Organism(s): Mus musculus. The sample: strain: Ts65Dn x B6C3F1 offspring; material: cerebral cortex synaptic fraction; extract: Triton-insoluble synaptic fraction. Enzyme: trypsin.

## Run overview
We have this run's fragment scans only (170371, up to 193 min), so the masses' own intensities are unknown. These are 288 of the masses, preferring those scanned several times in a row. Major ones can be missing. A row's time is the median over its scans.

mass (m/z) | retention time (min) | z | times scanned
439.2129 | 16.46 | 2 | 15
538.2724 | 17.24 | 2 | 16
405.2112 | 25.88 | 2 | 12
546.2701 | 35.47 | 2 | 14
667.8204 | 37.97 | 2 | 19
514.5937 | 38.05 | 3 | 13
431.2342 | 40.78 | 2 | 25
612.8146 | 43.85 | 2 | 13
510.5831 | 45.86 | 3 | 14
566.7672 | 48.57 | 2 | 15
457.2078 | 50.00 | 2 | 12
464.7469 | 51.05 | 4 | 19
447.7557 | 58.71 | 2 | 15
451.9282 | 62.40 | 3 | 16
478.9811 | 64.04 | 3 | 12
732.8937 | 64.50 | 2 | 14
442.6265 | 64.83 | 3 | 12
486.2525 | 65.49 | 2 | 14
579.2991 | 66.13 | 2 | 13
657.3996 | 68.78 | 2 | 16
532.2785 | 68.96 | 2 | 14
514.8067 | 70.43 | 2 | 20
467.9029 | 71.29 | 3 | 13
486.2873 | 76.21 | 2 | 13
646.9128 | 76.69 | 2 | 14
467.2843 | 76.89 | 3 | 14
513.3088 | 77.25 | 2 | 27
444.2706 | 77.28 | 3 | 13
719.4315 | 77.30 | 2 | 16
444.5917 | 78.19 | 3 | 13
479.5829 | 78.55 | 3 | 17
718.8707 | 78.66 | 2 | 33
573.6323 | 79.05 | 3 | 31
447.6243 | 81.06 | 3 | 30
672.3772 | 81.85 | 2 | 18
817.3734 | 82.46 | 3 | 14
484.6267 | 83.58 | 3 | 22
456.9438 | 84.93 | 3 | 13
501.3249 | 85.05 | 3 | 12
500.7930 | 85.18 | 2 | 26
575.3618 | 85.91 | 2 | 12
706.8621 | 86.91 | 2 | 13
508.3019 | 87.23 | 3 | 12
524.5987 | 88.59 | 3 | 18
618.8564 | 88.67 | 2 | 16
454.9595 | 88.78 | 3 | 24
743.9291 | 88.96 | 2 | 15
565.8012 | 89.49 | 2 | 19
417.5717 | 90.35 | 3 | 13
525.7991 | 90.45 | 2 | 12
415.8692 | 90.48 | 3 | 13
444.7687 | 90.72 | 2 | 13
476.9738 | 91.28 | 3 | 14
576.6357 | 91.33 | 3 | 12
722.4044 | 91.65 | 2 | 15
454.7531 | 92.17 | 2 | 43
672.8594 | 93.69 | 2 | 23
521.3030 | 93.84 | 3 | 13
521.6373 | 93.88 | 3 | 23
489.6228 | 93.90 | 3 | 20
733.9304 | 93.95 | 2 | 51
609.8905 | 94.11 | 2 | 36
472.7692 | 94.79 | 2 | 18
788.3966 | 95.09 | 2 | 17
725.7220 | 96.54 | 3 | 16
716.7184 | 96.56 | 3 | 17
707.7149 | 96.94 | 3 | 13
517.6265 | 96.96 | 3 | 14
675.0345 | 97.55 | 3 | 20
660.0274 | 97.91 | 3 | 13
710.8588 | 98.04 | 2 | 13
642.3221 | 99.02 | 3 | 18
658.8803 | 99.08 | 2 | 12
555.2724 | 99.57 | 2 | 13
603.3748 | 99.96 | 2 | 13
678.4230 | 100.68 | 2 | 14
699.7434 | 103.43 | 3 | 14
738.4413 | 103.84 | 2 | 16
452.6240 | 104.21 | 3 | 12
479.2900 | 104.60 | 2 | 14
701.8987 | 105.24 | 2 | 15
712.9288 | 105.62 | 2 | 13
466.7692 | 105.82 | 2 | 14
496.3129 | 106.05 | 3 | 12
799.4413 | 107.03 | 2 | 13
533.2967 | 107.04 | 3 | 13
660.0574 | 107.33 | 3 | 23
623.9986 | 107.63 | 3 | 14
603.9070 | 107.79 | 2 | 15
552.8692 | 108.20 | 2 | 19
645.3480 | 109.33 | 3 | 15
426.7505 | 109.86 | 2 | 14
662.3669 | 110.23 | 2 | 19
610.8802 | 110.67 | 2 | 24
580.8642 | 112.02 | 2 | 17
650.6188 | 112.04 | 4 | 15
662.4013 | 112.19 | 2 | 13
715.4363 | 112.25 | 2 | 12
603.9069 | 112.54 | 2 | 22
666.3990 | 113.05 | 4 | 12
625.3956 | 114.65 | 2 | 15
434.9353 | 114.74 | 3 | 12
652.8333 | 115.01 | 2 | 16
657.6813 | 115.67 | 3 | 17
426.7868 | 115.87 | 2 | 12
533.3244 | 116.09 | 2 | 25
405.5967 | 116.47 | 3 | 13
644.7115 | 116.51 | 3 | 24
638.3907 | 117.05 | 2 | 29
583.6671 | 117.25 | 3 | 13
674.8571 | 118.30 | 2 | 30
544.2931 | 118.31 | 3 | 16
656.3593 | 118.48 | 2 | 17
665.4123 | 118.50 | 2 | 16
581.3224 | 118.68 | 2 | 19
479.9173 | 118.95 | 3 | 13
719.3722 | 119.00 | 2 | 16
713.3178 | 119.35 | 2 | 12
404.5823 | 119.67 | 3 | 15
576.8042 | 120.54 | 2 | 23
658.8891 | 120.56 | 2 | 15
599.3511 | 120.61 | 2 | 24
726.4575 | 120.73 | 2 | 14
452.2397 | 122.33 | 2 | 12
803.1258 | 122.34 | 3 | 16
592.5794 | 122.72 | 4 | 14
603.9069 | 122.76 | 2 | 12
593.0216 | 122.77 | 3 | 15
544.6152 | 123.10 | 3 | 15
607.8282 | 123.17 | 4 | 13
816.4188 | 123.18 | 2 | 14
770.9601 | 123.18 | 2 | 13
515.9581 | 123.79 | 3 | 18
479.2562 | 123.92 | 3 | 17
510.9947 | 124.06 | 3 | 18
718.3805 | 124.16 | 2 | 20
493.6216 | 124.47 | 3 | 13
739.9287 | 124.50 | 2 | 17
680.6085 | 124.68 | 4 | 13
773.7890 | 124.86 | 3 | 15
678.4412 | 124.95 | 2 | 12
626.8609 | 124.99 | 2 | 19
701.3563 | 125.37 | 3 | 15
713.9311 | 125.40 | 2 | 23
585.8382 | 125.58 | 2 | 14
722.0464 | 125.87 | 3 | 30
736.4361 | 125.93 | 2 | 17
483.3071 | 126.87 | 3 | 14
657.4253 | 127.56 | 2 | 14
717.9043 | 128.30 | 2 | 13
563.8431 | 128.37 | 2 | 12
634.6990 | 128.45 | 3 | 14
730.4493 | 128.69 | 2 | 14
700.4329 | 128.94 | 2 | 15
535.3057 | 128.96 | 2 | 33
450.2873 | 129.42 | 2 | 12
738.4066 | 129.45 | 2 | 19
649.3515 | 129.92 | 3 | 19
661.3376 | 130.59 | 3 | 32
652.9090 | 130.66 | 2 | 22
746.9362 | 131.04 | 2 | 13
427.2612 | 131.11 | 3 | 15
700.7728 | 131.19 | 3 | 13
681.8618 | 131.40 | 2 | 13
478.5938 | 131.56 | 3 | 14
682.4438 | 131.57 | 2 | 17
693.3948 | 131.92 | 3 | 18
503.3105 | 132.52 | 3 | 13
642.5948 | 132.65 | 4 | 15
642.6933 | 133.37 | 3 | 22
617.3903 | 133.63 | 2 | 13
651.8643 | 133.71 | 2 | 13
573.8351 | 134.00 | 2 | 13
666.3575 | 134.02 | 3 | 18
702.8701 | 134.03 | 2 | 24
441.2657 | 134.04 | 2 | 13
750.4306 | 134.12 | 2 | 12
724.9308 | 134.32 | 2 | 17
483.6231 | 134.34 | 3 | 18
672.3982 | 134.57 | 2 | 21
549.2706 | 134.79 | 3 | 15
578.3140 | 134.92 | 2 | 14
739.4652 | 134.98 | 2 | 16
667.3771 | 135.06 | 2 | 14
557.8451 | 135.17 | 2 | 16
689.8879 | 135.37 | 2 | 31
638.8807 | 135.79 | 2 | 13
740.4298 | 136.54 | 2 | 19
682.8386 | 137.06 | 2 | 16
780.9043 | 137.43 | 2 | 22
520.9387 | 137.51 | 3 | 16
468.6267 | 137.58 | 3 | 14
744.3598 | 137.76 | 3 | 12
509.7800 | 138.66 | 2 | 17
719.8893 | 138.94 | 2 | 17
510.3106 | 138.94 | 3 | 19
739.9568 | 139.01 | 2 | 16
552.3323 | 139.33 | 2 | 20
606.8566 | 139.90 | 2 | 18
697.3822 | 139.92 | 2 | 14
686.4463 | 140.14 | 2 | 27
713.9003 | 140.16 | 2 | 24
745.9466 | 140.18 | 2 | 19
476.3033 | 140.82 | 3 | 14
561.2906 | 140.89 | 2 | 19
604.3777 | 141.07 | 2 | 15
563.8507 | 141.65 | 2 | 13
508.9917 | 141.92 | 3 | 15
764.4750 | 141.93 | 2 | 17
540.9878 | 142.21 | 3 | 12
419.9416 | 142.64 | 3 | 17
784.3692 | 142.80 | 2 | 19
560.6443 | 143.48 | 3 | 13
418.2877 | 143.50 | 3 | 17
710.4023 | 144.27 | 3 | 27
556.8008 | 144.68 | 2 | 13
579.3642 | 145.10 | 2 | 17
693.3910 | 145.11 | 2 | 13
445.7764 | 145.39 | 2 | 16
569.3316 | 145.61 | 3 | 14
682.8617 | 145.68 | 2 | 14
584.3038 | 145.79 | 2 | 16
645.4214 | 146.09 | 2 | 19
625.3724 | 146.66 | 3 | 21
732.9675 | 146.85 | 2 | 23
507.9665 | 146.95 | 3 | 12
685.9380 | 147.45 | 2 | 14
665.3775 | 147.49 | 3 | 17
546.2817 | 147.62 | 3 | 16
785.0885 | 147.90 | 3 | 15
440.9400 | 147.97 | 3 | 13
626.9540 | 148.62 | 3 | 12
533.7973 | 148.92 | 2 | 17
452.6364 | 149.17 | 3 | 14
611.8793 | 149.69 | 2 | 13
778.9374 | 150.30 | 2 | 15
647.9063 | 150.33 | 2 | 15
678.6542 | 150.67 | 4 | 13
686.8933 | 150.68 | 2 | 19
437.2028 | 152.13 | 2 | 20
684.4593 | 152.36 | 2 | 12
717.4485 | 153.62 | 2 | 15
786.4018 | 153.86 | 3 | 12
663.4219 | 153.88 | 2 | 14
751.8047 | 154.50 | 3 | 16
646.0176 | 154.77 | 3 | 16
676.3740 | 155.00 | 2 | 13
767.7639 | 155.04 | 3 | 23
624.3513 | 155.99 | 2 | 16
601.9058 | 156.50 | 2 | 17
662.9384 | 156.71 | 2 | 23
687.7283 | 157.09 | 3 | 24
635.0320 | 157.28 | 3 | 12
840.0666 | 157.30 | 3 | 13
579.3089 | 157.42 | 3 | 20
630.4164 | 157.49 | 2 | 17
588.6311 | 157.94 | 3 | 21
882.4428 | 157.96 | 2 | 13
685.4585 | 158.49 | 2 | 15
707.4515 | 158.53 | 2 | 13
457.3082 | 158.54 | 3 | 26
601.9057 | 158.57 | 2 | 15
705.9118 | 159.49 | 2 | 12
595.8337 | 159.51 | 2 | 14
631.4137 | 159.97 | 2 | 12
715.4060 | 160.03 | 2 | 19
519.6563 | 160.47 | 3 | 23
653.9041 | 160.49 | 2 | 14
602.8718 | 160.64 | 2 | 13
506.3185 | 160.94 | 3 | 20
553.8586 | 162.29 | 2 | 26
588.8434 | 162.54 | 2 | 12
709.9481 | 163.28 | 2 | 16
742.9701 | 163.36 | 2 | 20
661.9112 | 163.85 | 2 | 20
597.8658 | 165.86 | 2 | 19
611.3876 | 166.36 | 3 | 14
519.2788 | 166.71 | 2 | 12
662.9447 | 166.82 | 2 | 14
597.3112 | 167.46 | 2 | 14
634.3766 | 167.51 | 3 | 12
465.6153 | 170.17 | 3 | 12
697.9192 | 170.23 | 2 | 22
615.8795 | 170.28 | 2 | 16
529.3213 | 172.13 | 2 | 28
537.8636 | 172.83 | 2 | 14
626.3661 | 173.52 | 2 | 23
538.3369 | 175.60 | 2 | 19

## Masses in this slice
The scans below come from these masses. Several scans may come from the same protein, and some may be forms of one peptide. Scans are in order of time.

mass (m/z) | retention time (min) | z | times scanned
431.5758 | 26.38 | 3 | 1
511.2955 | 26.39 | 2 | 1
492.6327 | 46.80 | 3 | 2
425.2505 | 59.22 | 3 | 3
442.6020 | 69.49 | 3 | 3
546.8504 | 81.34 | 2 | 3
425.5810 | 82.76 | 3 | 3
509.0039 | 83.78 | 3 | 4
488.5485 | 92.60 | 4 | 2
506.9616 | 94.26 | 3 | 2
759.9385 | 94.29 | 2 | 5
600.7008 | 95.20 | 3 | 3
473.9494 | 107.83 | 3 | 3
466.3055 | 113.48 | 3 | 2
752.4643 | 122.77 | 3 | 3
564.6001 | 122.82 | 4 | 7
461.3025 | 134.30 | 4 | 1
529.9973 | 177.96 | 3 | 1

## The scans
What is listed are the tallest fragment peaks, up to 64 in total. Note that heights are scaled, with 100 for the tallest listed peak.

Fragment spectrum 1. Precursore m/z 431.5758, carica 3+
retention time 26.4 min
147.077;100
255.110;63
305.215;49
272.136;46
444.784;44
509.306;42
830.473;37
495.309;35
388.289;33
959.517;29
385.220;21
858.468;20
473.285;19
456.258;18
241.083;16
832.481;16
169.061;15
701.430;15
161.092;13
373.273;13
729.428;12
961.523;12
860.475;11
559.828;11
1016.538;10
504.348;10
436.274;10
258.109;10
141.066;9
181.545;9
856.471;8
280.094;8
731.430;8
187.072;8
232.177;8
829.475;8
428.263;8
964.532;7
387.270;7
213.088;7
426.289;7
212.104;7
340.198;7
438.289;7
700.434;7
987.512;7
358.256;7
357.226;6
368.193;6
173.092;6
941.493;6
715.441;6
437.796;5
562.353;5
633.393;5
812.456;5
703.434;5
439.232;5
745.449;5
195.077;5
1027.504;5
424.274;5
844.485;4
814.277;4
Fragment ions: y2 +GA = 147.077 | b2 +DR = 272.136 | b3 +I = 385.220 | b4 +A = 456.258 | b5 2+ +K(+304.21) = 444.784 | b6 2+ +E = 509.306 | y3-H2O = 258.109 | b2-NH3 = 255.110 | b3-NH3 = 368.193 | b4-NH3 = 439.232 | b5-NH3 2+ = 436.274 | a3 = 357.226 | a4 = 428.263 | int AK(+304.21)E = 633.393 | tag ion = 305.215
Peptide candidates: {"DRIAK(+304.21)EEGA": "confident, 99%"}
Protein: Large ribosomal subunit protein uL3 (Rpl3, P27659)

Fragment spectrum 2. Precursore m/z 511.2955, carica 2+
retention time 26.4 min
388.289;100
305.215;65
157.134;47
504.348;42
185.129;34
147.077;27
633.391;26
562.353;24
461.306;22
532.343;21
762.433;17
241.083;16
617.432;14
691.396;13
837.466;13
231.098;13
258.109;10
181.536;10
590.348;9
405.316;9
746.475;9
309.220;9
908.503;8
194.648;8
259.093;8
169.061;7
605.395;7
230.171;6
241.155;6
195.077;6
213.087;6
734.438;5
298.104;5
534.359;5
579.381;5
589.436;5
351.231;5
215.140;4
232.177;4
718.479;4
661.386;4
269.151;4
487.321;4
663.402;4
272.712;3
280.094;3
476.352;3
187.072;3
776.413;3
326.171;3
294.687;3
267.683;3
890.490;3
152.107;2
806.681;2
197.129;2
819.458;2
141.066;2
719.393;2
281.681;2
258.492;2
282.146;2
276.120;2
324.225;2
Fragment ions: y2 +GA = 147.077 | y3 +E = 276.120 | y5 +K(+304.21)E = 837.466 | y6 +A = 908.503 | b2 +IA = 185.129 | b3 +K(+304.21) = 617.432 | b4 +E = 746.475 | y3-H2O = 258.109 | y5-H2O = 819.458 | y6-H2O = 890.490 | a2 = 157.134 | a3 = 589.436 | a4 = 718.479 | int AK(+304.21)E = 633.391 | int K(+304.21)EE = 691.396 | int AK(+304.21)EE = 762.433 | tag ion = 305.215
Peptide candidates: {"IAK(+304.21)EEGA": "probable, 95%"}
Protein: Large ribosomal subunit protein uL3 (Rpl3, P27659)

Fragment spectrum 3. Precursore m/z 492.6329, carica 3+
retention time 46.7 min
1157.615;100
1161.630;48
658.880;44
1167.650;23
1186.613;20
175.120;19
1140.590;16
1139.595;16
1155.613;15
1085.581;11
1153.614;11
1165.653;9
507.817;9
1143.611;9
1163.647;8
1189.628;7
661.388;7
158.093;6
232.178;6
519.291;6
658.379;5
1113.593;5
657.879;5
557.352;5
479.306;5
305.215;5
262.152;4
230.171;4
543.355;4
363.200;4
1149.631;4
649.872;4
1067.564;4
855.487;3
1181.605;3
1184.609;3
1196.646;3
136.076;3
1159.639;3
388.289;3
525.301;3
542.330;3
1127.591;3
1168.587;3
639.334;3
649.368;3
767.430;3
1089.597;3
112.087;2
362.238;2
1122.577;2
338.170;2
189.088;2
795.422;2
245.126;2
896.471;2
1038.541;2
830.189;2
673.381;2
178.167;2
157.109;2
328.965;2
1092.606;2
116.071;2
Fragment ions: y1 +R = 175.120 | y2 +S = 262.152 | y3 +T = 363.200 | y5 +GV = 519.291 | b1 +(+304.21)-G = 362.238 | b2 +Y = 525.301 | b3 2+ +K(+304.21) = 479.306 | b4 2+ +G = 507.817 | b5 2+ +V = 557.352 | y1-H2O = 157.109 | y1-NH3 = 158.093 | y2-NH3 = 245.126 | immonium R-NH3 = 112.087 | immonium Y = 136.076 | tag ion = 305.215
Peptide candidates: {"(+304.21)-GYK(+304.21)GVTSR": "probable, 90%"}
Protein: Large ribosomal subunit protein uL3 (Rpl3, P27659)

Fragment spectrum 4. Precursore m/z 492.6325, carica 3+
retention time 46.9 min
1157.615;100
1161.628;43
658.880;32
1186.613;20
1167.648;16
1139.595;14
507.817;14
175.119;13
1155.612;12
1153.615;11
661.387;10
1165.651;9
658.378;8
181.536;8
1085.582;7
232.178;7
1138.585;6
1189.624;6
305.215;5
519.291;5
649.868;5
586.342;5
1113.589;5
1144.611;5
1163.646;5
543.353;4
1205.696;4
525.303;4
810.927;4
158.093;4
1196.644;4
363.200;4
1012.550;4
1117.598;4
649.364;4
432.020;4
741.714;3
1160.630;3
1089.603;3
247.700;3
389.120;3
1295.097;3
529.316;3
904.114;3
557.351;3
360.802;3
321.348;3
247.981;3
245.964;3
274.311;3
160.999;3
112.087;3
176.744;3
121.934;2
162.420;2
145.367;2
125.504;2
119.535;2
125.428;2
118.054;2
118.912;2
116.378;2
Same precursor as scan 3 and at about the same time. Recurring here: that scan's b2, b4 2+, b5 2+, y1, y3 and y5.
Fragment ions: y1 +R = 175.119 | y3 +TS = 363.200 | y5 +GV = 519.291 | b2 +(+304.21)-GY = 525.303 | b4 2+ +K(+304.21)G = 507.817 | b5 2+ +V = 557.351 | y1-NH3 = 158.093 | immonium R-NH3 = 112.087 | tag ion = 305.215
Peptide candidates: {"(+304.21)-GYK(+304.21)GVTSR": "probable, 90%"}
Protein: Large ribosomal subunit protein uL3 (Rpl3, P27659)

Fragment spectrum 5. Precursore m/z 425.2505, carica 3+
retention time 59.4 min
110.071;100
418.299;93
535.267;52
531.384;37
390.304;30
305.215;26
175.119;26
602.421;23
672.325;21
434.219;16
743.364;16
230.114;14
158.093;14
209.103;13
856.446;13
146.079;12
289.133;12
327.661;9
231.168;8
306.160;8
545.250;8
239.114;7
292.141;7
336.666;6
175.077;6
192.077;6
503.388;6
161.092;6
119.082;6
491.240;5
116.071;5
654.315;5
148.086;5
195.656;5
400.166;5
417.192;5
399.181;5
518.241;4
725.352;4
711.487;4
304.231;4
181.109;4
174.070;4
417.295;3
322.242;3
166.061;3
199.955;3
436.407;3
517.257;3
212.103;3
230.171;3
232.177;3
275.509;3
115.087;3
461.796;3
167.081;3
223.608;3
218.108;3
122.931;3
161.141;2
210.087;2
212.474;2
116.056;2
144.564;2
Fragment ions: y1 +R = 175.119 | y2 +M = 306.160 | y3 +Q = 434.219 | y4 +T = 535.267 | y5 +H = 672.325 | y5 2+ = 336.666 | y6 +A = 743.364 | y7 +I = 856.446 | b1 +(+304.21)-I = 418.299 | b2 +I = 531.384 | b3 +A = 602.421 | y1-NH3 = 158.093 | y2-NH3 = 289.133 | y3-NH3 = 417.192 | y4-H2O = 517.257 | y4-NH3 = 518.241 | y5-H2O = 654.315 | y5-H2O 2+ = 327.661 | y6-H2O = 725.352 | a1 = 390.304 | a2 = 503.388 | int AH-CO = 181.109 | int AH = 209.103 | int TQ-H2O = 212.103 | int TQ = 230.114 | int HT = 239.114 | immonium H = 110.071 | tag ion = 305.215
Peptide candidates: {"(+304.21)-IIAHTQMR": "confident, 99%"}
Protein: Large ribosomal subunit protein uL3 (Rpl3, P27659)

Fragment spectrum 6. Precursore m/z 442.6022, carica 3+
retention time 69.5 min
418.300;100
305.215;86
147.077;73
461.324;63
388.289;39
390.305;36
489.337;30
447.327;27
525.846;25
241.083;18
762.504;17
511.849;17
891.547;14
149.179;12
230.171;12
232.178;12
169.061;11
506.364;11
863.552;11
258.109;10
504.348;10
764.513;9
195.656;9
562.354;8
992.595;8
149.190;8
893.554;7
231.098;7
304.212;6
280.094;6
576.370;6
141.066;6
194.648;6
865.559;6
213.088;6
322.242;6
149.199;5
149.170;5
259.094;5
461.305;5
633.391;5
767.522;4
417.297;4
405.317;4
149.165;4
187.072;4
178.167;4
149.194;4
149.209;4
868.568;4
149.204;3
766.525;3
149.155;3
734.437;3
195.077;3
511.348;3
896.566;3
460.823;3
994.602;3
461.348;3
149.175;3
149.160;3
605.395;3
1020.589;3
Compared with scan 1, the neutral mass is about 33.08 Da heavier. Recurring here: that scan's y2. Moved by the same mass, divided by the ion's charge: that scan's b3 to 418.300 (b1 here), b4 to 489.337 (b2 here), b5 2+ to 461.324 (b3 2+ here), b6 2+ to 525.846 (b4 2+ here).
Fragment ions: y2 +GA = 147.077 | b1 +(+304.21)-I = 418.300 | b2 +A = 489.337 | b3 2+ +K(+304.21) = 461.324 | b4 2+ +E = 525.846 | y3-H2O = 258.109 | a1 = 390.305 | int EG-H2O = 169.061 | int EG = 187.072 | int EE-CO = 231.098 | int EE-H2O = 241.083 | int EE = 259.094 | int AK(+304.21) = 504.348 | int K(+304.21)E = 562.354 | int AK(+304.21)E = 633.391 | tag ion = 305.215
Peptide candidates: {"(+304.21)-IAK(+304.21)EEGA": "probable, 95%"}
Protein: Large ribosomal subunit protein uL3 (Rpl3, P27659)

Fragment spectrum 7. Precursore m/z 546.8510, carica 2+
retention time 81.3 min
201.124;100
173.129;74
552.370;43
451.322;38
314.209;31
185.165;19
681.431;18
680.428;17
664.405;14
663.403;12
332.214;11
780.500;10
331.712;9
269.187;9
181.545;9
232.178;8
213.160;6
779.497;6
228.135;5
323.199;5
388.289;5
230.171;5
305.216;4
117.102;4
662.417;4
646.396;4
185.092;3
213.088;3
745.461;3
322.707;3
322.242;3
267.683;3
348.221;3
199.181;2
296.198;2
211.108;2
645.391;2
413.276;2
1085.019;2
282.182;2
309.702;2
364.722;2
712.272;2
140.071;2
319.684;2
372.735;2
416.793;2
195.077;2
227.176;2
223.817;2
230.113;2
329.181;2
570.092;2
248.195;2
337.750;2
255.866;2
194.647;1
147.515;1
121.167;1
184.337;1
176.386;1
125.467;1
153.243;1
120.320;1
Fragment ions: y1 +K(+304.21) = 451.322 | y2 +T = 552.370 | y3 +Q = 680.428 | y4 +V = 779.497 | b2 +SL = 201.124 | b3 +L = 314.209 | b4 +V = 413.276 | y3-H2O = 662.417 | y3-NH3 = 663.403 | b3-H2O = 296.198 | a2 = 173.129 | int LV-CO = 185.165 | int LL-CO = 199.181 | int LV = 213.160 | int LL = 227.176 | int VQ = 228.135 | int QT = 230.113 | int VQT = 329.181 | tag ion = 305.216
Peptide candidates: {"SLLVQTK(+304.21)": "probable, 95%"}
Protein: Large ribosomal subunit protein uL3 (Rpl3, P27659)

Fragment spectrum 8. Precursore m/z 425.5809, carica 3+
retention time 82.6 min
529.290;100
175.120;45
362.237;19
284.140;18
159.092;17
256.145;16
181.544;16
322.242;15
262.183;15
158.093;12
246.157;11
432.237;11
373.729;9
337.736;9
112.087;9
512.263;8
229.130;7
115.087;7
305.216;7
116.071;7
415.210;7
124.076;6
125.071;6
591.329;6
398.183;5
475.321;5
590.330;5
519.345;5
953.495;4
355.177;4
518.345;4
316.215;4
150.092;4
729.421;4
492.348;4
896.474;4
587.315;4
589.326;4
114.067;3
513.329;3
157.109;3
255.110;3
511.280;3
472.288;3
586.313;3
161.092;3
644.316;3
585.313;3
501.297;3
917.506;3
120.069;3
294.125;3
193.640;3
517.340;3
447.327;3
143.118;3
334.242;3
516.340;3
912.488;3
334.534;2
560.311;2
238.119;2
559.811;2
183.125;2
Fragment ions: y1 +R = 175.120 | y2 +A = 246.157 | y3 +W = 432.237 | y4 +P = 529.290 | y5 +D = 644.316 | b1 +(+304.21)-G = 362.237 | b2 +L = 475.321 | b3 2+ +R = 316.215 | b4 2+ +D = 373.729 | y1-H2O = 157.109 | y1-NH3 = 158.093 | y2-NH3 = 229.130 | y3-NH3 = 415.210 | y4-H2O = 511.280 | y4-NH3 = 512.263 | y7-NH3 = 896.474 | b4-NH3 = 729.421 | a1 = 334.242 | a2 = 447.327 | int PW-CO = 256.145 | int PW = 284.140 | int PWA = 355.177 | immonium R-NH3 = 112.087 | immonium W = 159.092 | tag ion = 305.216
Peptide candidates: {"(+304.21)-GLRDPWAR": "confident, 99%"}
Protein: NADH dehydrogenase [ubiquinone] 1 beta subcomplex subunit 3 (Ndufb3, Q9CQZ6)

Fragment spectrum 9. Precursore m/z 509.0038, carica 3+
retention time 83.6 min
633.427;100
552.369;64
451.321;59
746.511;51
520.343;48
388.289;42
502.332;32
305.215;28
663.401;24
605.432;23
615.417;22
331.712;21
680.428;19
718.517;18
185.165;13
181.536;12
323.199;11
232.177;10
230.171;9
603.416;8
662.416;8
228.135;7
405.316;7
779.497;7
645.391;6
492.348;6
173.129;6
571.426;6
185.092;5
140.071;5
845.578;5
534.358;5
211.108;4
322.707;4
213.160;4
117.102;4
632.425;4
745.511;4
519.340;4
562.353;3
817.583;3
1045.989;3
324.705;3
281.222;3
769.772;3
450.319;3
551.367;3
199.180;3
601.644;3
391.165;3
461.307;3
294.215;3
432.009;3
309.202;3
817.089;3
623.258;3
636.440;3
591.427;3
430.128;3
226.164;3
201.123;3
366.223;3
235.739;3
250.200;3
Relative to scan 7, this peptide measures about 432.30 Da heavier. Recurring here: that scan's y1, y2, y3 and y4. Shifted by that mass: scan 7's b2 to 633.427 (b3 here), b3 to 746.511 (b4 here), b4 to 845.578 (b5 here).
Fragment ions: y1 +K(+304.21) = 451.321 | y1 2+ = 226.164 | y2 +T = 552.369 | y3 +Q = 680.428 | y4 +V = 779.497 | b2 +K(+304.21)S = 520.343 | b3 +L = 633.427 | b4 +L = 746.511 | b5 +V = 845.578 | y2-H2O = 534.358 | y3-H2O = 662.416 | y3-NH3 = 663.401 | y3-H2O 2+ = 331.712 | b2-H2O = 502.332 | b3-H2O = 615.417 | a1 = 405.316 | a2 = 492.348 | a3 = 605.432 | a4 = 718.517 | a5 = 817.583 | int SL-CO = 173.129 | int LV-CO = 185.165 | int SL = 201.123 | int LV = 213.160 | int VQ = 228.135 | tag ion = 305.215
Peptide candidates: {"K(+304.21)SLLVQTK(+304.21)": "probable, 90%"}
Protein: Large ribosomal subunit protein uL3 (Rpl3, P27659)

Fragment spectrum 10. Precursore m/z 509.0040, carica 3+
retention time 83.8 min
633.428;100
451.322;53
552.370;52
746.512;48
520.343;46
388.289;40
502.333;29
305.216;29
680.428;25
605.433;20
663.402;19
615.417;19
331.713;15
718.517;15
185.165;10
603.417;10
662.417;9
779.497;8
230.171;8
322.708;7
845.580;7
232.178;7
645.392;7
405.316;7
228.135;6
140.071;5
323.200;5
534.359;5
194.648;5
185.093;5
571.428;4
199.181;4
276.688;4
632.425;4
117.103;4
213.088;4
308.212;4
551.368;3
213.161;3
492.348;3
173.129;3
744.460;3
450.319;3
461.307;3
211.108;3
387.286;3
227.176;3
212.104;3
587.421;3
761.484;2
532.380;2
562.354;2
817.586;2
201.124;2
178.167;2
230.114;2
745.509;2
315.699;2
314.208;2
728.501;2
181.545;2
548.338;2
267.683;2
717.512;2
Same precursor as scan 9 and at about the same time. Recurring here: that scan's b2, b3, b4, b5, y1, y2, y3 and y4.
Fragment ions: y1 +K(+304.21) = 451.322 | y2 +T = 552.370 | y2 2+ = 276.688 | y3 +Q = 680.428 | y4 +V = 779.497 | b2 +K(+304.21)S = 520.343 | b3 +L = 633.428 | b4 +L = 746.512 | b5 +V = 845.580 | y2-H2O = 534.359 | y2-H2O 2+ = 267.683 | y3-H2O = 662.417 | y3-NH3 = 663.402 | y3-H2O 2+ = 331.713 | y4-H2O = 761.484 | b2-H2O = 502.333 | b3-H2O = 615.417 | b3-H2O 2+ = 308.212 | b4-H2O = 728.501 | a1 = 405.316 | a2 = 492.348 | a3 = 605.433 | a4 = 718.517 | a5 = 817.586 | int SL-CO = 173.129 | int LV-CO = 185.165 | int LL-CO = 199.181 | int SL = 201.124 | int QT-H2O = 212.104 | int LV = 213.161 | int LL = 227.176 | int VQ = 228.135 | int QT = 230.114 | int SLL = 314.208 | tag ion = 305.216
Peptide candidates: {"K(+304.21)SLLVQTK(+304.21)": "probable, 95%"}
Protein: Large ribosomal subunit protein uL3 (Rpl3, P27659)

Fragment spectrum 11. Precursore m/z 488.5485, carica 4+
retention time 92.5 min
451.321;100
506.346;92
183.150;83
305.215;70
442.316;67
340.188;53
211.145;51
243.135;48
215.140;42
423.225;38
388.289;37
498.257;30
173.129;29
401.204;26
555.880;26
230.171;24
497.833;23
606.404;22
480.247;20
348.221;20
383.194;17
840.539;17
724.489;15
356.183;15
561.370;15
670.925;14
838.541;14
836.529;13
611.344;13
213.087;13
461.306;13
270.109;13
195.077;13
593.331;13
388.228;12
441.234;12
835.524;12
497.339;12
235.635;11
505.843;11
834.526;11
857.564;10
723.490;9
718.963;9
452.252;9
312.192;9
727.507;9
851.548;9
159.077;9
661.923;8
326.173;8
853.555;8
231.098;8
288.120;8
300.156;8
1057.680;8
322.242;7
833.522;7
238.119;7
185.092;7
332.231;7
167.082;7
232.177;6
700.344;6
Fragment ions: y1 +K(+304.21) = 451.321 | y2 2+ +K(+304.21) = 442.316 | y3 2+ +Q = 506.346 | y4 2+ +V = 555.880 | y5 2+ +T = 606.404 | y6 2+ +E = 670.925 | b2 +IE = 243.135 | b3 +G = 300.156 | b4 +T = 401.204 | b5 +P = 498.257 | b6 +L = 611.344 | y3-NH3 2+ = 497.833 | y6-H2O 2+ = 661.923 | b4-H2O = 383.194 | b5-H2O = 480.247 | b6-H2O = 593.331 | a2 = 215.140 | int GT = 159.077 | int PL-CO = 183.150 | int PL = 211.145 | int ET-H2O = 213.087 | int ET = 231.098 | int EGT-H2O = 270.109 | int EGT = 288.120 | int TPL = 312.192 | int PLE = 340.188 | int TPLE = 441.234 | int QK(+304.21) = 561.370 | tag ion = 305.215
Peptide candidates: {"IEGTPLETVQK(+304.21)K(+304.21)": "confident, 99%"}
Protein: NADH dehydrogenase [ubiquinone] 1 beta subcomplex subunit 3 (Ndufb3, Q9CQZ6)

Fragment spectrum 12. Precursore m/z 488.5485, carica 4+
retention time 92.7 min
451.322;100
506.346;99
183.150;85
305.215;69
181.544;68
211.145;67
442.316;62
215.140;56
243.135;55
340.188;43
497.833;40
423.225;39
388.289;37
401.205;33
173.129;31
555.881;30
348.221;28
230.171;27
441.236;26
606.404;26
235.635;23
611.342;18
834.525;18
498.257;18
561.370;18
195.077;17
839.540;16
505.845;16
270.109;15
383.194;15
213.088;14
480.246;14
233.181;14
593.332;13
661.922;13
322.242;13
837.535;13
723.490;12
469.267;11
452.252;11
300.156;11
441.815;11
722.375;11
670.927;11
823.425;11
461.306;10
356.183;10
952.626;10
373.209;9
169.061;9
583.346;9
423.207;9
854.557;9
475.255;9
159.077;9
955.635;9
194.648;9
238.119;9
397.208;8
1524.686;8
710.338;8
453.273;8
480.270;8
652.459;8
The same precursor as scan 11 and at about the same time. Shared peaks include scan 11's b5, b6, y1, y2 2+, y3 2+, y4 2+, y5 2+ and y6 2+.
Fragment ions: y1 +K(+304.21) = 451.322 | y2 2+ +K(+304.21) = 442.316 | y3 2+ +Q = 506.346 | y4 2+ +V = 555.881 | y5 2+ +T = 606.404 | y6 2+ +E = 670.927 | b2 +IE = 243.135 | b3 +G = 300.156 | b4 +T = 401.205 | b5 +P = 498.257 | b6 +L = 611.342 | y3-NH3 2+ = 497.833 | y6-H2O 2+ = 661.922 | b4-H2O = 383.194 | b5-H2O = 480.246 | b6-H2O = 593.332 | b7-H2O = 722.375 | b8-H2O = 823.425 | a2 = 215.140 | a4 = 373.209 | a6 = 583.346 | int GT = 159.077 | int PL-CO = 183.150 | int PL = 211.145 | int PLE = 340.188 | int TPLE = 441.236 | int QK(+304.21) = 561.370 | tag ion = 305.215
Peptide candidates: {"IEGTPLETVQK(+304.21)K(+304.21)": "confident, 99%"}
Protein: NADH dehydrogenase [ubiquinone] 1 beta subcomplex subunit 3 (Ndufb3, Q9CQZ6)

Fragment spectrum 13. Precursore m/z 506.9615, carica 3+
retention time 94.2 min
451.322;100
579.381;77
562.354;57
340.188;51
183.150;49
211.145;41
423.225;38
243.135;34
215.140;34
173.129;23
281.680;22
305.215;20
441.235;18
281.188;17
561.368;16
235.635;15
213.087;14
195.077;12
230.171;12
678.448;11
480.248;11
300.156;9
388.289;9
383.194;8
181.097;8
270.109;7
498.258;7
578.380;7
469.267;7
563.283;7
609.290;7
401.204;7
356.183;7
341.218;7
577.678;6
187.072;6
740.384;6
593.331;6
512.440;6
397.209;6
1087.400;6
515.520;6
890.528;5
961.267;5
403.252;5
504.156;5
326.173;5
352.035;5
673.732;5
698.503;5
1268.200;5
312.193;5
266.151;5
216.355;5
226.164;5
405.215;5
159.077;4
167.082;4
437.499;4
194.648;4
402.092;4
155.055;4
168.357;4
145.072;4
Compared with scan 11, the neutral mass is about 432.30 Da lighter. Recurring here: that scan's b2, b3, b4, b5 and y1. Moved by the same mass, divided by the ion's charge: scan 11's y2 2+ to 226.164 (y1 2+ here).
Fragment ions: y1 +K(+304.21) = 451.322 | y1 2+ = 226.164 | y2 +Q = 579.381 | y3 +V = 678.448 | y10 3+ = 469.267 | b2 +IE = 243.135 | b3 +G = 300.156 | b4 +T = 401.204 | b5 +P = 498.258 | b7 +LE = 740.384 | y2-H2O = 561.368 | y2-NH3 = 562.354 | y2-NH3 2+ = 281.680 | y5-H2O = 890.528 | b4-H2O = 383.194 | b5-H2O = 480.248 | b6-H2O = 593.331 | a2 = 215.140 | int GT = 159.077 | int PL-CO = 183.150 | int EG = 187.072 | int PL = 211.145 | int TPL = 312.193 | int PLE = 340.188 | int TPLE = 441.235 | tag ion = 305.215
Peptide candidates: {"IEGTPLETVQK(+304.21)": "confident, 99%"}
Protein: NADH dehydrogenase [ubiquinone] 1 beta subcomplex subunit 3 (Ndufb3, Q9CQZ6)

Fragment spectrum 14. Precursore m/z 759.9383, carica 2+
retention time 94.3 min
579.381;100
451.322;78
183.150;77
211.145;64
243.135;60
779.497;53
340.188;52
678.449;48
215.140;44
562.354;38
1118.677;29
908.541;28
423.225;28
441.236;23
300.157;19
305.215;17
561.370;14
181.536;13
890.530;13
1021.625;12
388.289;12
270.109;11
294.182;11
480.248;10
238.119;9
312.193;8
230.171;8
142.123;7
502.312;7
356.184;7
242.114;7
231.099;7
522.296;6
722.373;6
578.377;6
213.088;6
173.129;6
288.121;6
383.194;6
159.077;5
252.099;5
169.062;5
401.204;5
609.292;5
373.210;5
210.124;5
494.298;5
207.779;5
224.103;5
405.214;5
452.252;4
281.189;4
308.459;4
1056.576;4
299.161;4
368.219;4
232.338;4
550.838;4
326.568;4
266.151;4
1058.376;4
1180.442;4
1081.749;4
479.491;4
Same neutral mass as scan 13, in a different charge state and at about the same time. Recurring here: scan 13's b2, b3, b4, y1, y2 and y3.
Fragment ions: y1 +K(+304.21) = 451.322 | y2 +Q = 579.381 | y3 +V = 678.449 | y4 +T = 779.497 | y5 +E = 908.541 | y6 +L = 1021.625 | y7 +P = 1118.677 | b2 +IE = 243.135 | b3 +G = 300.157 | b4 +T = 401.204 | y2-H2O = 561.370 | y2-NH3 = 562.354 | y5-H2O = 890.530 | y6-H2O 2+ = 502.312 | y7-H2O 2+ = 550.838 | b4-H2O = 383.194 | b5-H2O = 480.248 | b7-H2O = 722.373 | a2 = 215.140 | a4 = 373.210 | int GT = 159.077 | int PL-CO = 183.150 | int PL = 211.145 | int ET-H2O = 213.088 | int ET = 231.099 | int EGT-H2O = 270.109 | int EGT = 288.121 | int TPL-H2O = 294.182 | int TPL = 312.193 | int PLE = 340.188 | int TPLE = 441.236 | tag ion = 305.215
Peptide candidates: {"IEGTPLETVQK(+304.21)": "confident, 99%"}
Protein: NADH dehydrogenase [ubiquinone] 1 beta subcomplex subunit 3 (Ndufb3, Q9CQZ6)

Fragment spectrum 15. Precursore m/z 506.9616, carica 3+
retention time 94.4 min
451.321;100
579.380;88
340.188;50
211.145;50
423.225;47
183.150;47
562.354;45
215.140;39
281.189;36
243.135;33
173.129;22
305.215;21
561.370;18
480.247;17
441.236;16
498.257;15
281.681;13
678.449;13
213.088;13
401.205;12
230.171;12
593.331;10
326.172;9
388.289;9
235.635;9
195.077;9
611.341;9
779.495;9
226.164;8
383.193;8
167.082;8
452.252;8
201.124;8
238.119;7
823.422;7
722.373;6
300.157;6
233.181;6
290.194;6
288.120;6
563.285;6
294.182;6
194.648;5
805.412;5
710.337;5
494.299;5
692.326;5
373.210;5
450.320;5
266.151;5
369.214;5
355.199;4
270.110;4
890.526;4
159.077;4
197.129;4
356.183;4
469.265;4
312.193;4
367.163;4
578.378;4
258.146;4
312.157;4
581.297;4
Same precursor as scan 13 and at about the same time. Recurring here: scan 13's b3, b4, b5, y1, y1 2+, y2, y3 and y10 3+.
Fragment ions: y1 +K(+304.21) = 451.321 | y1 2+ = 226.164 | y2 +Q = 579.380 | y2 2+ = 290.194 | y3 +V = 678.449 | y4 +T = 779.495 | y10 3+ = 469.265 | b2 +IE = 243.135 | b3 +G = 300.157 | b4 +T = 401.205 | b5 +P = 498.257 | b6 +L = 611.341 | y2-H2O = 561.370 | y2-NH3 = 562.354 | y2-NH3 2+ = 281.681 | y5-H2O = 890.526 | b4-H2O = 383.193 | b5-H2O = 480.247 | b6-H2O = 593.331 | b7-H2O = 722.373 | b8-H2O = 823.422 | a2 = 215.140 | a4 = 373.210 | int GT = 159.077 | int TV-CO = 173.129 | int PL-CO = 183.150 | int TV = 201.124 | int PL = 211.145 | int EGT-H2O = 270.110 | int EGT = 288.120 | int TPL-H2O = 294.182 | int TPL = 312.193 | int PLE = 340.188 | int GTPL = 369.214 | int TPLE = 441.236 | tag ion = 305.215
Peptide candidates: {"IEGTPLETVQK(+304.21)": "confident, 99%"}
Protein: NADH dehydrogenase [ubiquinone] 1 beta subcomplex subunit 3 (Ndufb3, Q9CQZ6)

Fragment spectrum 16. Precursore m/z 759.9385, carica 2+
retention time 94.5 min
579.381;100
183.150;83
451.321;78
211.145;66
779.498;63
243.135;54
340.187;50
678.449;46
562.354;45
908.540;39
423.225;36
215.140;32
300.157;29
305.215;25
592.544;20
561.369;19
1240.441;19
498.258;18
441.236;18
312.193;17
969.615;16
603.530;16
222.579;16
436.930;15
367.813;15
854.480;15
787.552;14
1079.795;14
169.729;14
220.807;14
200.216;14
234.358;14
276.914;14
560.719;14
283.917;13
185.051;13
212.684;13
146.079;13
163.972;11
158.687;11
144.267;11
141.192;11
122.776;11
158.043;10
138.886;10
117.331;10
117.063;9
Same neutral mass as scan 13, at another charge and at about the same time. The peaks in common include scan 13's b2, b3, b5, y1, y2 and y3.
Fragment ions: y1 +K(+304.21) = 451.321 | y2 +Q = 579.381 | y3 +V = 678.449 | y4 +T = 779.498 | y5 +E = 908.540 | b2 +IE = 243.135 | b3 +G = 300.157 | b5 +TP = 498.258 | y2-H2O = 561.369 | y2-NH3 = 562.354 | a2 = 215.140 | int PL-CO = 183.150 | int PL = 211.145 | int TPL = 312.193 | int PLE = 340.187 | int TPLE = 441.236 | tag ion = 305.215
Peptide candidates: {"IEGTPLETVQK(+304.21)": "confident, 99%"}
Protein: NADH dehydrogenase [ubiquinone] 1 beta subcomplex subunit 3 (Ndufb3, Q9CQZ6)

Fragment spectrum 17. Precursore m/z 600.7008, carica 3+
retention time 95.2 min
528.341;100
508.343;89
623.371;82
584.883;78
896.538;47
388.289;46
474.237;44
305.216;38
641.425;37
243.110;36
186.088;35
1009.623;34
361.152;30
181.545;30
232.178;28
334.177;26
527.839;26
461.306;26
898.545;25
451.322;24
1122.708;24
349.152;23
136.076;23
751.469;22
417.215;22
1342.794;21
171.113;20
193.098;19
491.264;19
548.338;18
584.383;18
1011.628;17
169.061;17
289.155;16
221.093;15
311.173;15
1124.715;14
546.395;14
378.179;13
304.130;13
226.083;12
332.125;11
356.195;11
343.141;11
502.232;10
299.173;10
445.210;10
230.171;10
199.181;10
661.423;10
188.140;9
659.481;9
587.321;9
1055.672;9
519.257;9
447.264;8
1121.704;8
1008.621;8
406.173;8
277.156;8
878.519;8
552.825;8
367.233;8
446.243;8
Fragment ions: y1 +K(+304.21) = 451.322 | y2 +G = 508.343 | y3 +D = 623.371 | y4 +K(+304.21) = 1055.672 | y4 2+ = 528.341 | y5 2+ +I = 584.883 | y6 2+ +L = 641.425 | y8 2+ +GY = 751.469 | b2 +IG = 171.113 | b3 +Q = 299.173 | b4 +G = 356.195 | b5 +Y = 519.257 | b5-NH3 = 502.232 | a5 = 491.264 | int GQG = 243.110 | int GYL = 334.177 | int QGY = 349.152 | int GQGY = 406.173 | int GYLI = 447.264 | int LIK(+304.21) = 659.481 | int IK(+304.21)D = 661.423 | immonium Y = 136.076 | tag ion = 305.216
Peptide candidates: {"IGQGYLIK(+304.21)DGK(+304.21)": "confident, 99%"}
Protein: Large ribosomal subunit protein uL3 (Rpl3, P27659)

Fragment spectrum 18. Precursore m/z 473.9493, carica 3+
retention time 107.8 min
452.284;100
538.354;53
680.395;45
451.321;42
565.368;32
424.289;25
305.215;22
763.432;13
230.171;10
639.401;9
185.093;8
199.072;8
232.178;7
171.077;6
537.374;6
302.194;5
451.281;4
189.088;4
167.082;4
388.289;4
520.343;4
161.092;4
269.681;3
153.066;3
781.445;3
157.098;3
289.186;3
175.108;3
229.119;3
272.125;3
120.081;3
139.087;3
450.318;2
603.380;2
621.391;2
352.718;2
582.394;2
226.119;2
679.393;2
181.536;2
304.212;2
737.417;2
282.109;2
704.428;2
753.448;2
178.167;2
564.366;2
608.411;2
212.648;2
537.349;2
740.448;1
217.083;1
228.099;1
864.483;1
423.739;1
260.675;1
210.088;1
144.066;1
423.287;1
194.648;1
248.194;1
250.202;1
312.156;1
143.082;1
Fragment ions: y1 +K(+304.21) = 451.321 | y2 +S = 538.354 | y2 2+ = 269.681 | y3 +T = 639.401 | y4 +T = 740.448 | b1 +(+304.21)-F = 452.284 | b2 +I = 565.368 | b3 +D = 680.395 | b4 +T = 781.445 | y2-H2O = 520.343 | y2-H2O 2+ = 260.675 | y3-H2O = 621.391 | b4-H2O = 763.432 | b5-H2O = 864.483 | a1 = 424.289 | a2 = 537.374 | a4 = 753.448 | int TS-CO = 161.092 | int TS-H2O = 171.077 | int TS = 189.088 | int DT-H2O = 199.072 | int DT = 217.083 | int ID = 229.119 | immonium F = 120.081 | tag ion = 305.215
Peptide candidates: {"(+304.21)-FIDTTSK(+304.21)": "confident, 99%"}
Protein: Large ribosomal subunit protein uL3 (Rpl3, P27659) (or a close relative)

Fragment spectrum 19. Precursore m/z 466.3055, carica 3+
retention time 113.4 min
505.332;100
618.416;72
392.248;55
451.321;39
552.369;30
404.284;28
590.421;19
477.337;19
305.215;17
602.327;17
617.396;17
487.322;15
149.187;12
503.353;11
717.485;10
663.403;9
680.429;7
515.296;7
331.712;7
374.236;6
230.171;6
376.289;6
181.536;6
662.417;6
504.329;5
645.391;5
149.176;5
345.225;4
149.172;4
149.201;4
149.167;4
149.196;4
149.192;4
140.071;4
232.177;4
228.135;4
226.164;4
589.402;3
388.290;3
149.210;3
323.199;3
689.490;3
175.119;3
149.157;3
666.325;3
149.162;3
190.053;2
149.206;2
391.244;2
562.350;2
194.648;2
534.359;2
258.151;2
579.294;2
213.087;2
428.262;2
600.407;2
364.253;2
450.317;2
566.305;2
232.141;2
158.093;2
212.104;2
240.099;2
Relative to scan 7, this peptide measures about 304.21 Da heavier. Recurring here: that scan's y1, y2 and y3. Moved by the same mass: scan 7's b2 to 505.332, b3 to 618.416, b4 to 717.485.
Fragment ions: y1 +K(+304.21) = 451.321 | y1 2+ = 226.164 | y2 +T = 552.369 | y3 +Q = 680.429 | b1 +(+304.21)-S = 392.248 | b2 +L = 505.332 | b3 +L = 618.416 | b4 +V = 717.485 | y2-H2O = 534.359 | y3-H2O = 662.417 | y3-NH3 = 663.403 | y3-H2O 2+ = 331.712 | b2-H2O = 487.322 | b3-H2O = 600.407 | a1 = 364.253 | a2 = 477.337 | a3 = 590.421 | a4 = 689.490 | int VQ = 228.135 | tag ion = 305.215
Peptide candidates: {"(+304.21)-SLLVQTK(+304.21)": "confident, 99%"}
Protein: Large ribosomal subunit protein uL3 (Rpl3, P27659)

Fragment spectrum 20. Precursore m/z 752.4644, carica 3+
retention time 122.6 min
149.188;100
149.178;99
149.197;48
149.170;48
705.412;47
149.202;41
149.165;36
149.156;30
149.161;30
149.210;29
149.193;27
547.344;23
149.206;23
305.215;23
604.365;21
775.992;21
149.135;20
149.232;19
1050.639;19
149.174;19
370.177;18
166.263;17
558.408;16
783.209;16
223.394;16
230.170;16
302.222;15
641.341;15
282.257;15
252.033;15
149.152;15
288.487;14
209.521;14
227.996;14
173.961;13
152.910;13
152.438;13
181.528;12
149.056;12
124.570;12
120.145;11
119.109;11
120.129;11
Relative to scan 11, this peptide measures about 304.21 Da heavier. Shifted by that mass: that scan's b2 to 547.344, b3 to 604.365, b4 to 705.412.
Fragment ions: y8 2+ = 775.992 | b2 +(+304.21)-IE = 547.344 | b3 +G = 604.365 | b4 +T = 705.412 | tag ion = 305.215
Peptide candidates: {"(+304.21)-IEGTPLETVQK(+304.21)K(+304.21)": "probable, 90%"}
Protein: NADH dehydrogenase [ubiquinone] 1 beta subcomplex subunit 3 (Ndufb3, Q9CQZ6)

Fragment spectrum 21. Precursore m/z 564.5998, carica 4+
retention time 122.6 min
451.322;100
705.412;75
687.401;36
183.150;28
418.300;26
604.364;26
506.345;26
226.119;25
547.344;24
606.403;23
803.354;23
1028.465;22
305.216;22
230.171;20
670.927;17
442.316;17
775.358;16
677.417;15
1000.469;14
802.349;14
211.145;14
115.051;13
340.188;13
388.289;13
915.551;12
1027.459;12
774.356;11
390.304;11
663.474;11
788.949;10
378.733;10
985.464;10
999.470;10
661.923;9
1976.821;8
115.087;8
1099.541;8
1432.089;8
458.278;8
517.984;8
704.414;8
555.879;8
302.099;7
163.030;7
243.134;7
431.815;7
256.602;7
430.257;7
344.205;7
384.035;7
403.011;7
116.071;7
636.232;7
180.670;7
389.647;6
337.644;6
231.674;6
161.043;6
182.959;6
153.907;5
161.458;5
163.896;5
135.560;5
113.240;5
The same neutral mass as scan 20, at another charge and at about the same time. Shared peaks include scan 20's b2, b3 and b4.
Fragment ions: y1 +K(+304.21) = 451.322 | y2 2+ +K(+304.21) = 442.316 | y3 2+ +Q = 506.345 | y4 2+ +V = 555.879 | y5 2+ +T = 606.403 | y6 2+ +E = 670.927 | b1 +(+304.21)-I = 418.300 | b2 +E = 547.344 | b3 +G = 604.364 | b4 +T = 705.412 | b6 +PL = 915.551 | y6-H2O 2+ = 661.923 | b4-H2O = 687.401 | a1 = 390.304 | a4 = 677.417 | int PL-CO = 183.150 | int PL = 211.145 | int LE = 243.134 | int PLE = 340.188 | tag ion = 305.216
Peptide candidates: {"(+304.21)-IEGTPLETVQK(+304.21)K(+304.21)": "confident, 99%"}
Protein: NADH dehydrogenase [ubiquinone] 1 beta subcomplex subunit 3 (Ndufb3, Q9CQZ6)

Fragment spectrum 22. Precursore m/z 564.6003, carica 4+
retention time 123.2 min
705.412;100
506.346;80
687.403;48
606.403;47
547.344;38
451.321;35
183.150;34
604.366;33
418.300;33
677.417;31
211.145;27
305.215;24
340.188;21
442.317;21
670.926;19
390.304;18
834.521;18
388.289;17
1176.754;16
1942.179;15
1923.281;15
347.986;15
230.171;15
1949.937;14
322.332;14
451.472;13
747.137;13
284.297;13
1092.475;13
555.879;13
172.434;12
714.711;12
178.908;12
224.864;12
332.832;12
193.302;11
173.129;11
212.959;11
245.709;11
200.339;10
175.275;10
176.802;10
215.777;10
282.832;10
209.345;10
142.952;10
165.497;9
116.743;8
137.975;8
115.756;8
The same neutral mass as scan 20, at another charge. The peaks in common include scan 20's b2, b3 and b4.
Fragment ions: y1 +K(+304.21) = 451.321 | y2 2+ +K(+304.21) = 442.317 | y3 2+ +Q = 506.346 | y4 2+ +V = 555.879 | y5 2+ +T = 606.403 | y6 2+ +E = 670.926 | b1 +(+304.21)-I = 418.300 | b2 +E = 547.344 | b3 +G = 604.366 | b4 +T = 705.412 | b4-H2O = 687.403 | a1 = 390.304 | a4 = 677.417 | int PL-CO = 183.150 | int PL = 211.145 | int PLE = 340.188 | tag ion = 305.215
Peptide candidates: {"(+304.21)-IEGTPLETVQK(+304.21)K(+304.21)": "confident, 99%"}
Protein: NADH dehydrogenase [ubiquinone] 1 beta subcomplex subunit 3 (Ndufb3, Q9CQZ6)

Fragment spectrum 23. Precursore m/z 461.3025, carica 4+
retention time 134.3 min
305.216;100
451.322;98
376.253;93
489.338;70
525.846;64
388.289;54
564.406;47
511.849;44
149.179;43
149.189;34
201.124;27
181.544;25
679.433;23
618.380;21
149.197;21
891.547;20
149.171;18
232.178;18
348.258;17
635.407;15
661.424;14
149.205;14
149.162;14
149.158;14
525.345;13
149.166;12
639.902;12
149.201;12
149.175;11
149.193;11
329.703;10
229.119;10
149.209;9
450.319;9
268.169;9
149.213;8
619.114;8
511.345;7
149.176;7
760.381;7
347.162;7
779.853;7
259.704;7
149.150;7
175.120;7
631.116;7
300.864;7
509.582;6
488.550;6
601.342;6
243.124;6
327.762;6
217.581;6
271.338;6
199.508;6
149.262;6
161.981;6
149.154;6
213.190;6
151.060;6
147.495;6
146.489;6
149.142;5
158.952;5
Fragment ions: y1 +K(+304.21) = 451.322 | y2 +L = 564.406 | y3 +D = 679.433 | b1 +(+304.21)-A = 376.253 | b2 +L = 489.338 | b3 +E = 618.380 | b4 2+ +K(+304.21) = 525.846 | b6 2+ +ID = 639.902 | y3-H2O = 661.424 | a1 = 348.258 | tag ion = 305.216
Peptide candidates: {"(+304.21)-ALEK(+304.21)IDLK(+304.21)": "confident, 99%"}
Protein: Large ribosomal subunit protein uL3 (Rpl3, P27659)

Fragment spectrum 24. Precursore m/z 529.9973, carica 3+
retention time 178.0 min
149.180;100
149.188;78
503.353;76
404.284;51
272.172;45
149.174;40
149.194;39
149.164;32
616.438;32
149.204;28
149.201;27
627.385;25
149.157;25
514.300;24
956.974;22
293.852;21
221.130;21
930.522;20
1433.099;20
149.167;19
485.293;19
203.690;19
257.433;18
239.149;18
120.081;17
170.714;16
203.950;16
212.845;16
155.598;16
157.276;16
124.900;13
Fragment ions: y2 +PR = 272.172 | y4 +LE = 514.300 | y5 +I = 627.385 | b1 +(+304.21)-V = 404.284 | b2 +V = 503.353 | b3 +L = 616.438 | immonium F = 120.081
Peptide candidates: {"(+304.21)-VVLPTFILEPR": "confident, 99%"}
Protein: Oxysterol-binding protein-related protein 8 (Osbpl8, B9EJ86)

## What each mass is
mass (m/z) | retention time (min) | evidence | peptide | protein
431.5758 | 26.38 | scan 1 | DRIAK(+304.21)EEGA | Rpl3
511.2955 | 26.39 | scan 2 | IAK(+304.21)EEGA | Rpl3
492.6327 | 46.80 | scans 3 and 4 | (+304.21)-GYK(+304.21)GVTSR | Rpl3
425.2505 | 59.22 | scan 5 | (+304.21)-IIAHTQMR | Rpl3
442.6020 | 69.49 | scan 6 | (+304.21)-IAK(+304.21)EEGA | Rpl3
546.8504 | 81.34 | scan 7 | SLLVQTK(+304.21) | Rpl3
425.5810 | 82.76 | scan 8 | (+304.21)-GLRDPWAR | Ndufb3
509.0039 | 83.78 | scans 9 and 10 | K(+304.21)SLLVQTK(+304.21) | Rpl3
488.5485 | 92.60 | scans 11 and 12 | IEGTPLETVQK(+304.21)K(+304.21) | Ndufb3
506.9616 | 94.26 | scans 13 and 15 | IEGTPLETVQK(+304.21) | Ndufb3
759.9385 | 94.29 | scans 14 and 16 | IEGTPLETVQK(+304.21) | Ndufb3
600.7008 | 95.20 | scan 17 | IGQGYLIK(+304.21)DGK(+304.21) | Rpl3
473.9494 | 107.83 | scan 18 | (+304.21)-FIDTTSK(+304.21) | Rpl3 (or a close relative)
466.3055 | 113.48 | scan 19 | (+304.21)-SLLVQTK(+304.21) | Rpl3
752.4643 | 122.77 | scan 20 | (+304.21)-IEGTPLETVQK(+304.21)K(+304.21) | Ndufb3
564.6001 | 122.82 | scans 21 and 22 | (+304.21)-IEGTPLETVQK(+304.21)K(+304.21) | Ndufb3
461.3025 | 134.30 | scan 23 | (+304.21)-ALEK(+304.21)IDLK(+304.21) | Rpl3
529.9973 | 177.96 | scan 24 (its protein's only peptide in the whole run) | (+304.21)-VVLPTFILEPR | Osbpl8 (rests on one peptide)

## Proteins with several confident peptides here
- Scans 1, 2, 3, 4, 5, 6, 7, 9, 10, 17, 18, 19 and 23: 9 peptides of Large ribosomal subunit protein uL3 (Rpl3, P27659). These scans cover residues 162-169, 227-234, 287-297, 349-356, 359-373 and 395-403 of its 403 residues. 1 of the peptides could also come from a close relative.
- Scans 8, 11, 12, 13, 14, 15, 16, 20, 21 and 22: 3 peptides of NADH dehydrogenase [ubiquinone] 1 beta subcomplex subunit 3 (Ndufb3, Q9CQZ6). These scans cover residues 30-41 and 46-53 of its 104 residues.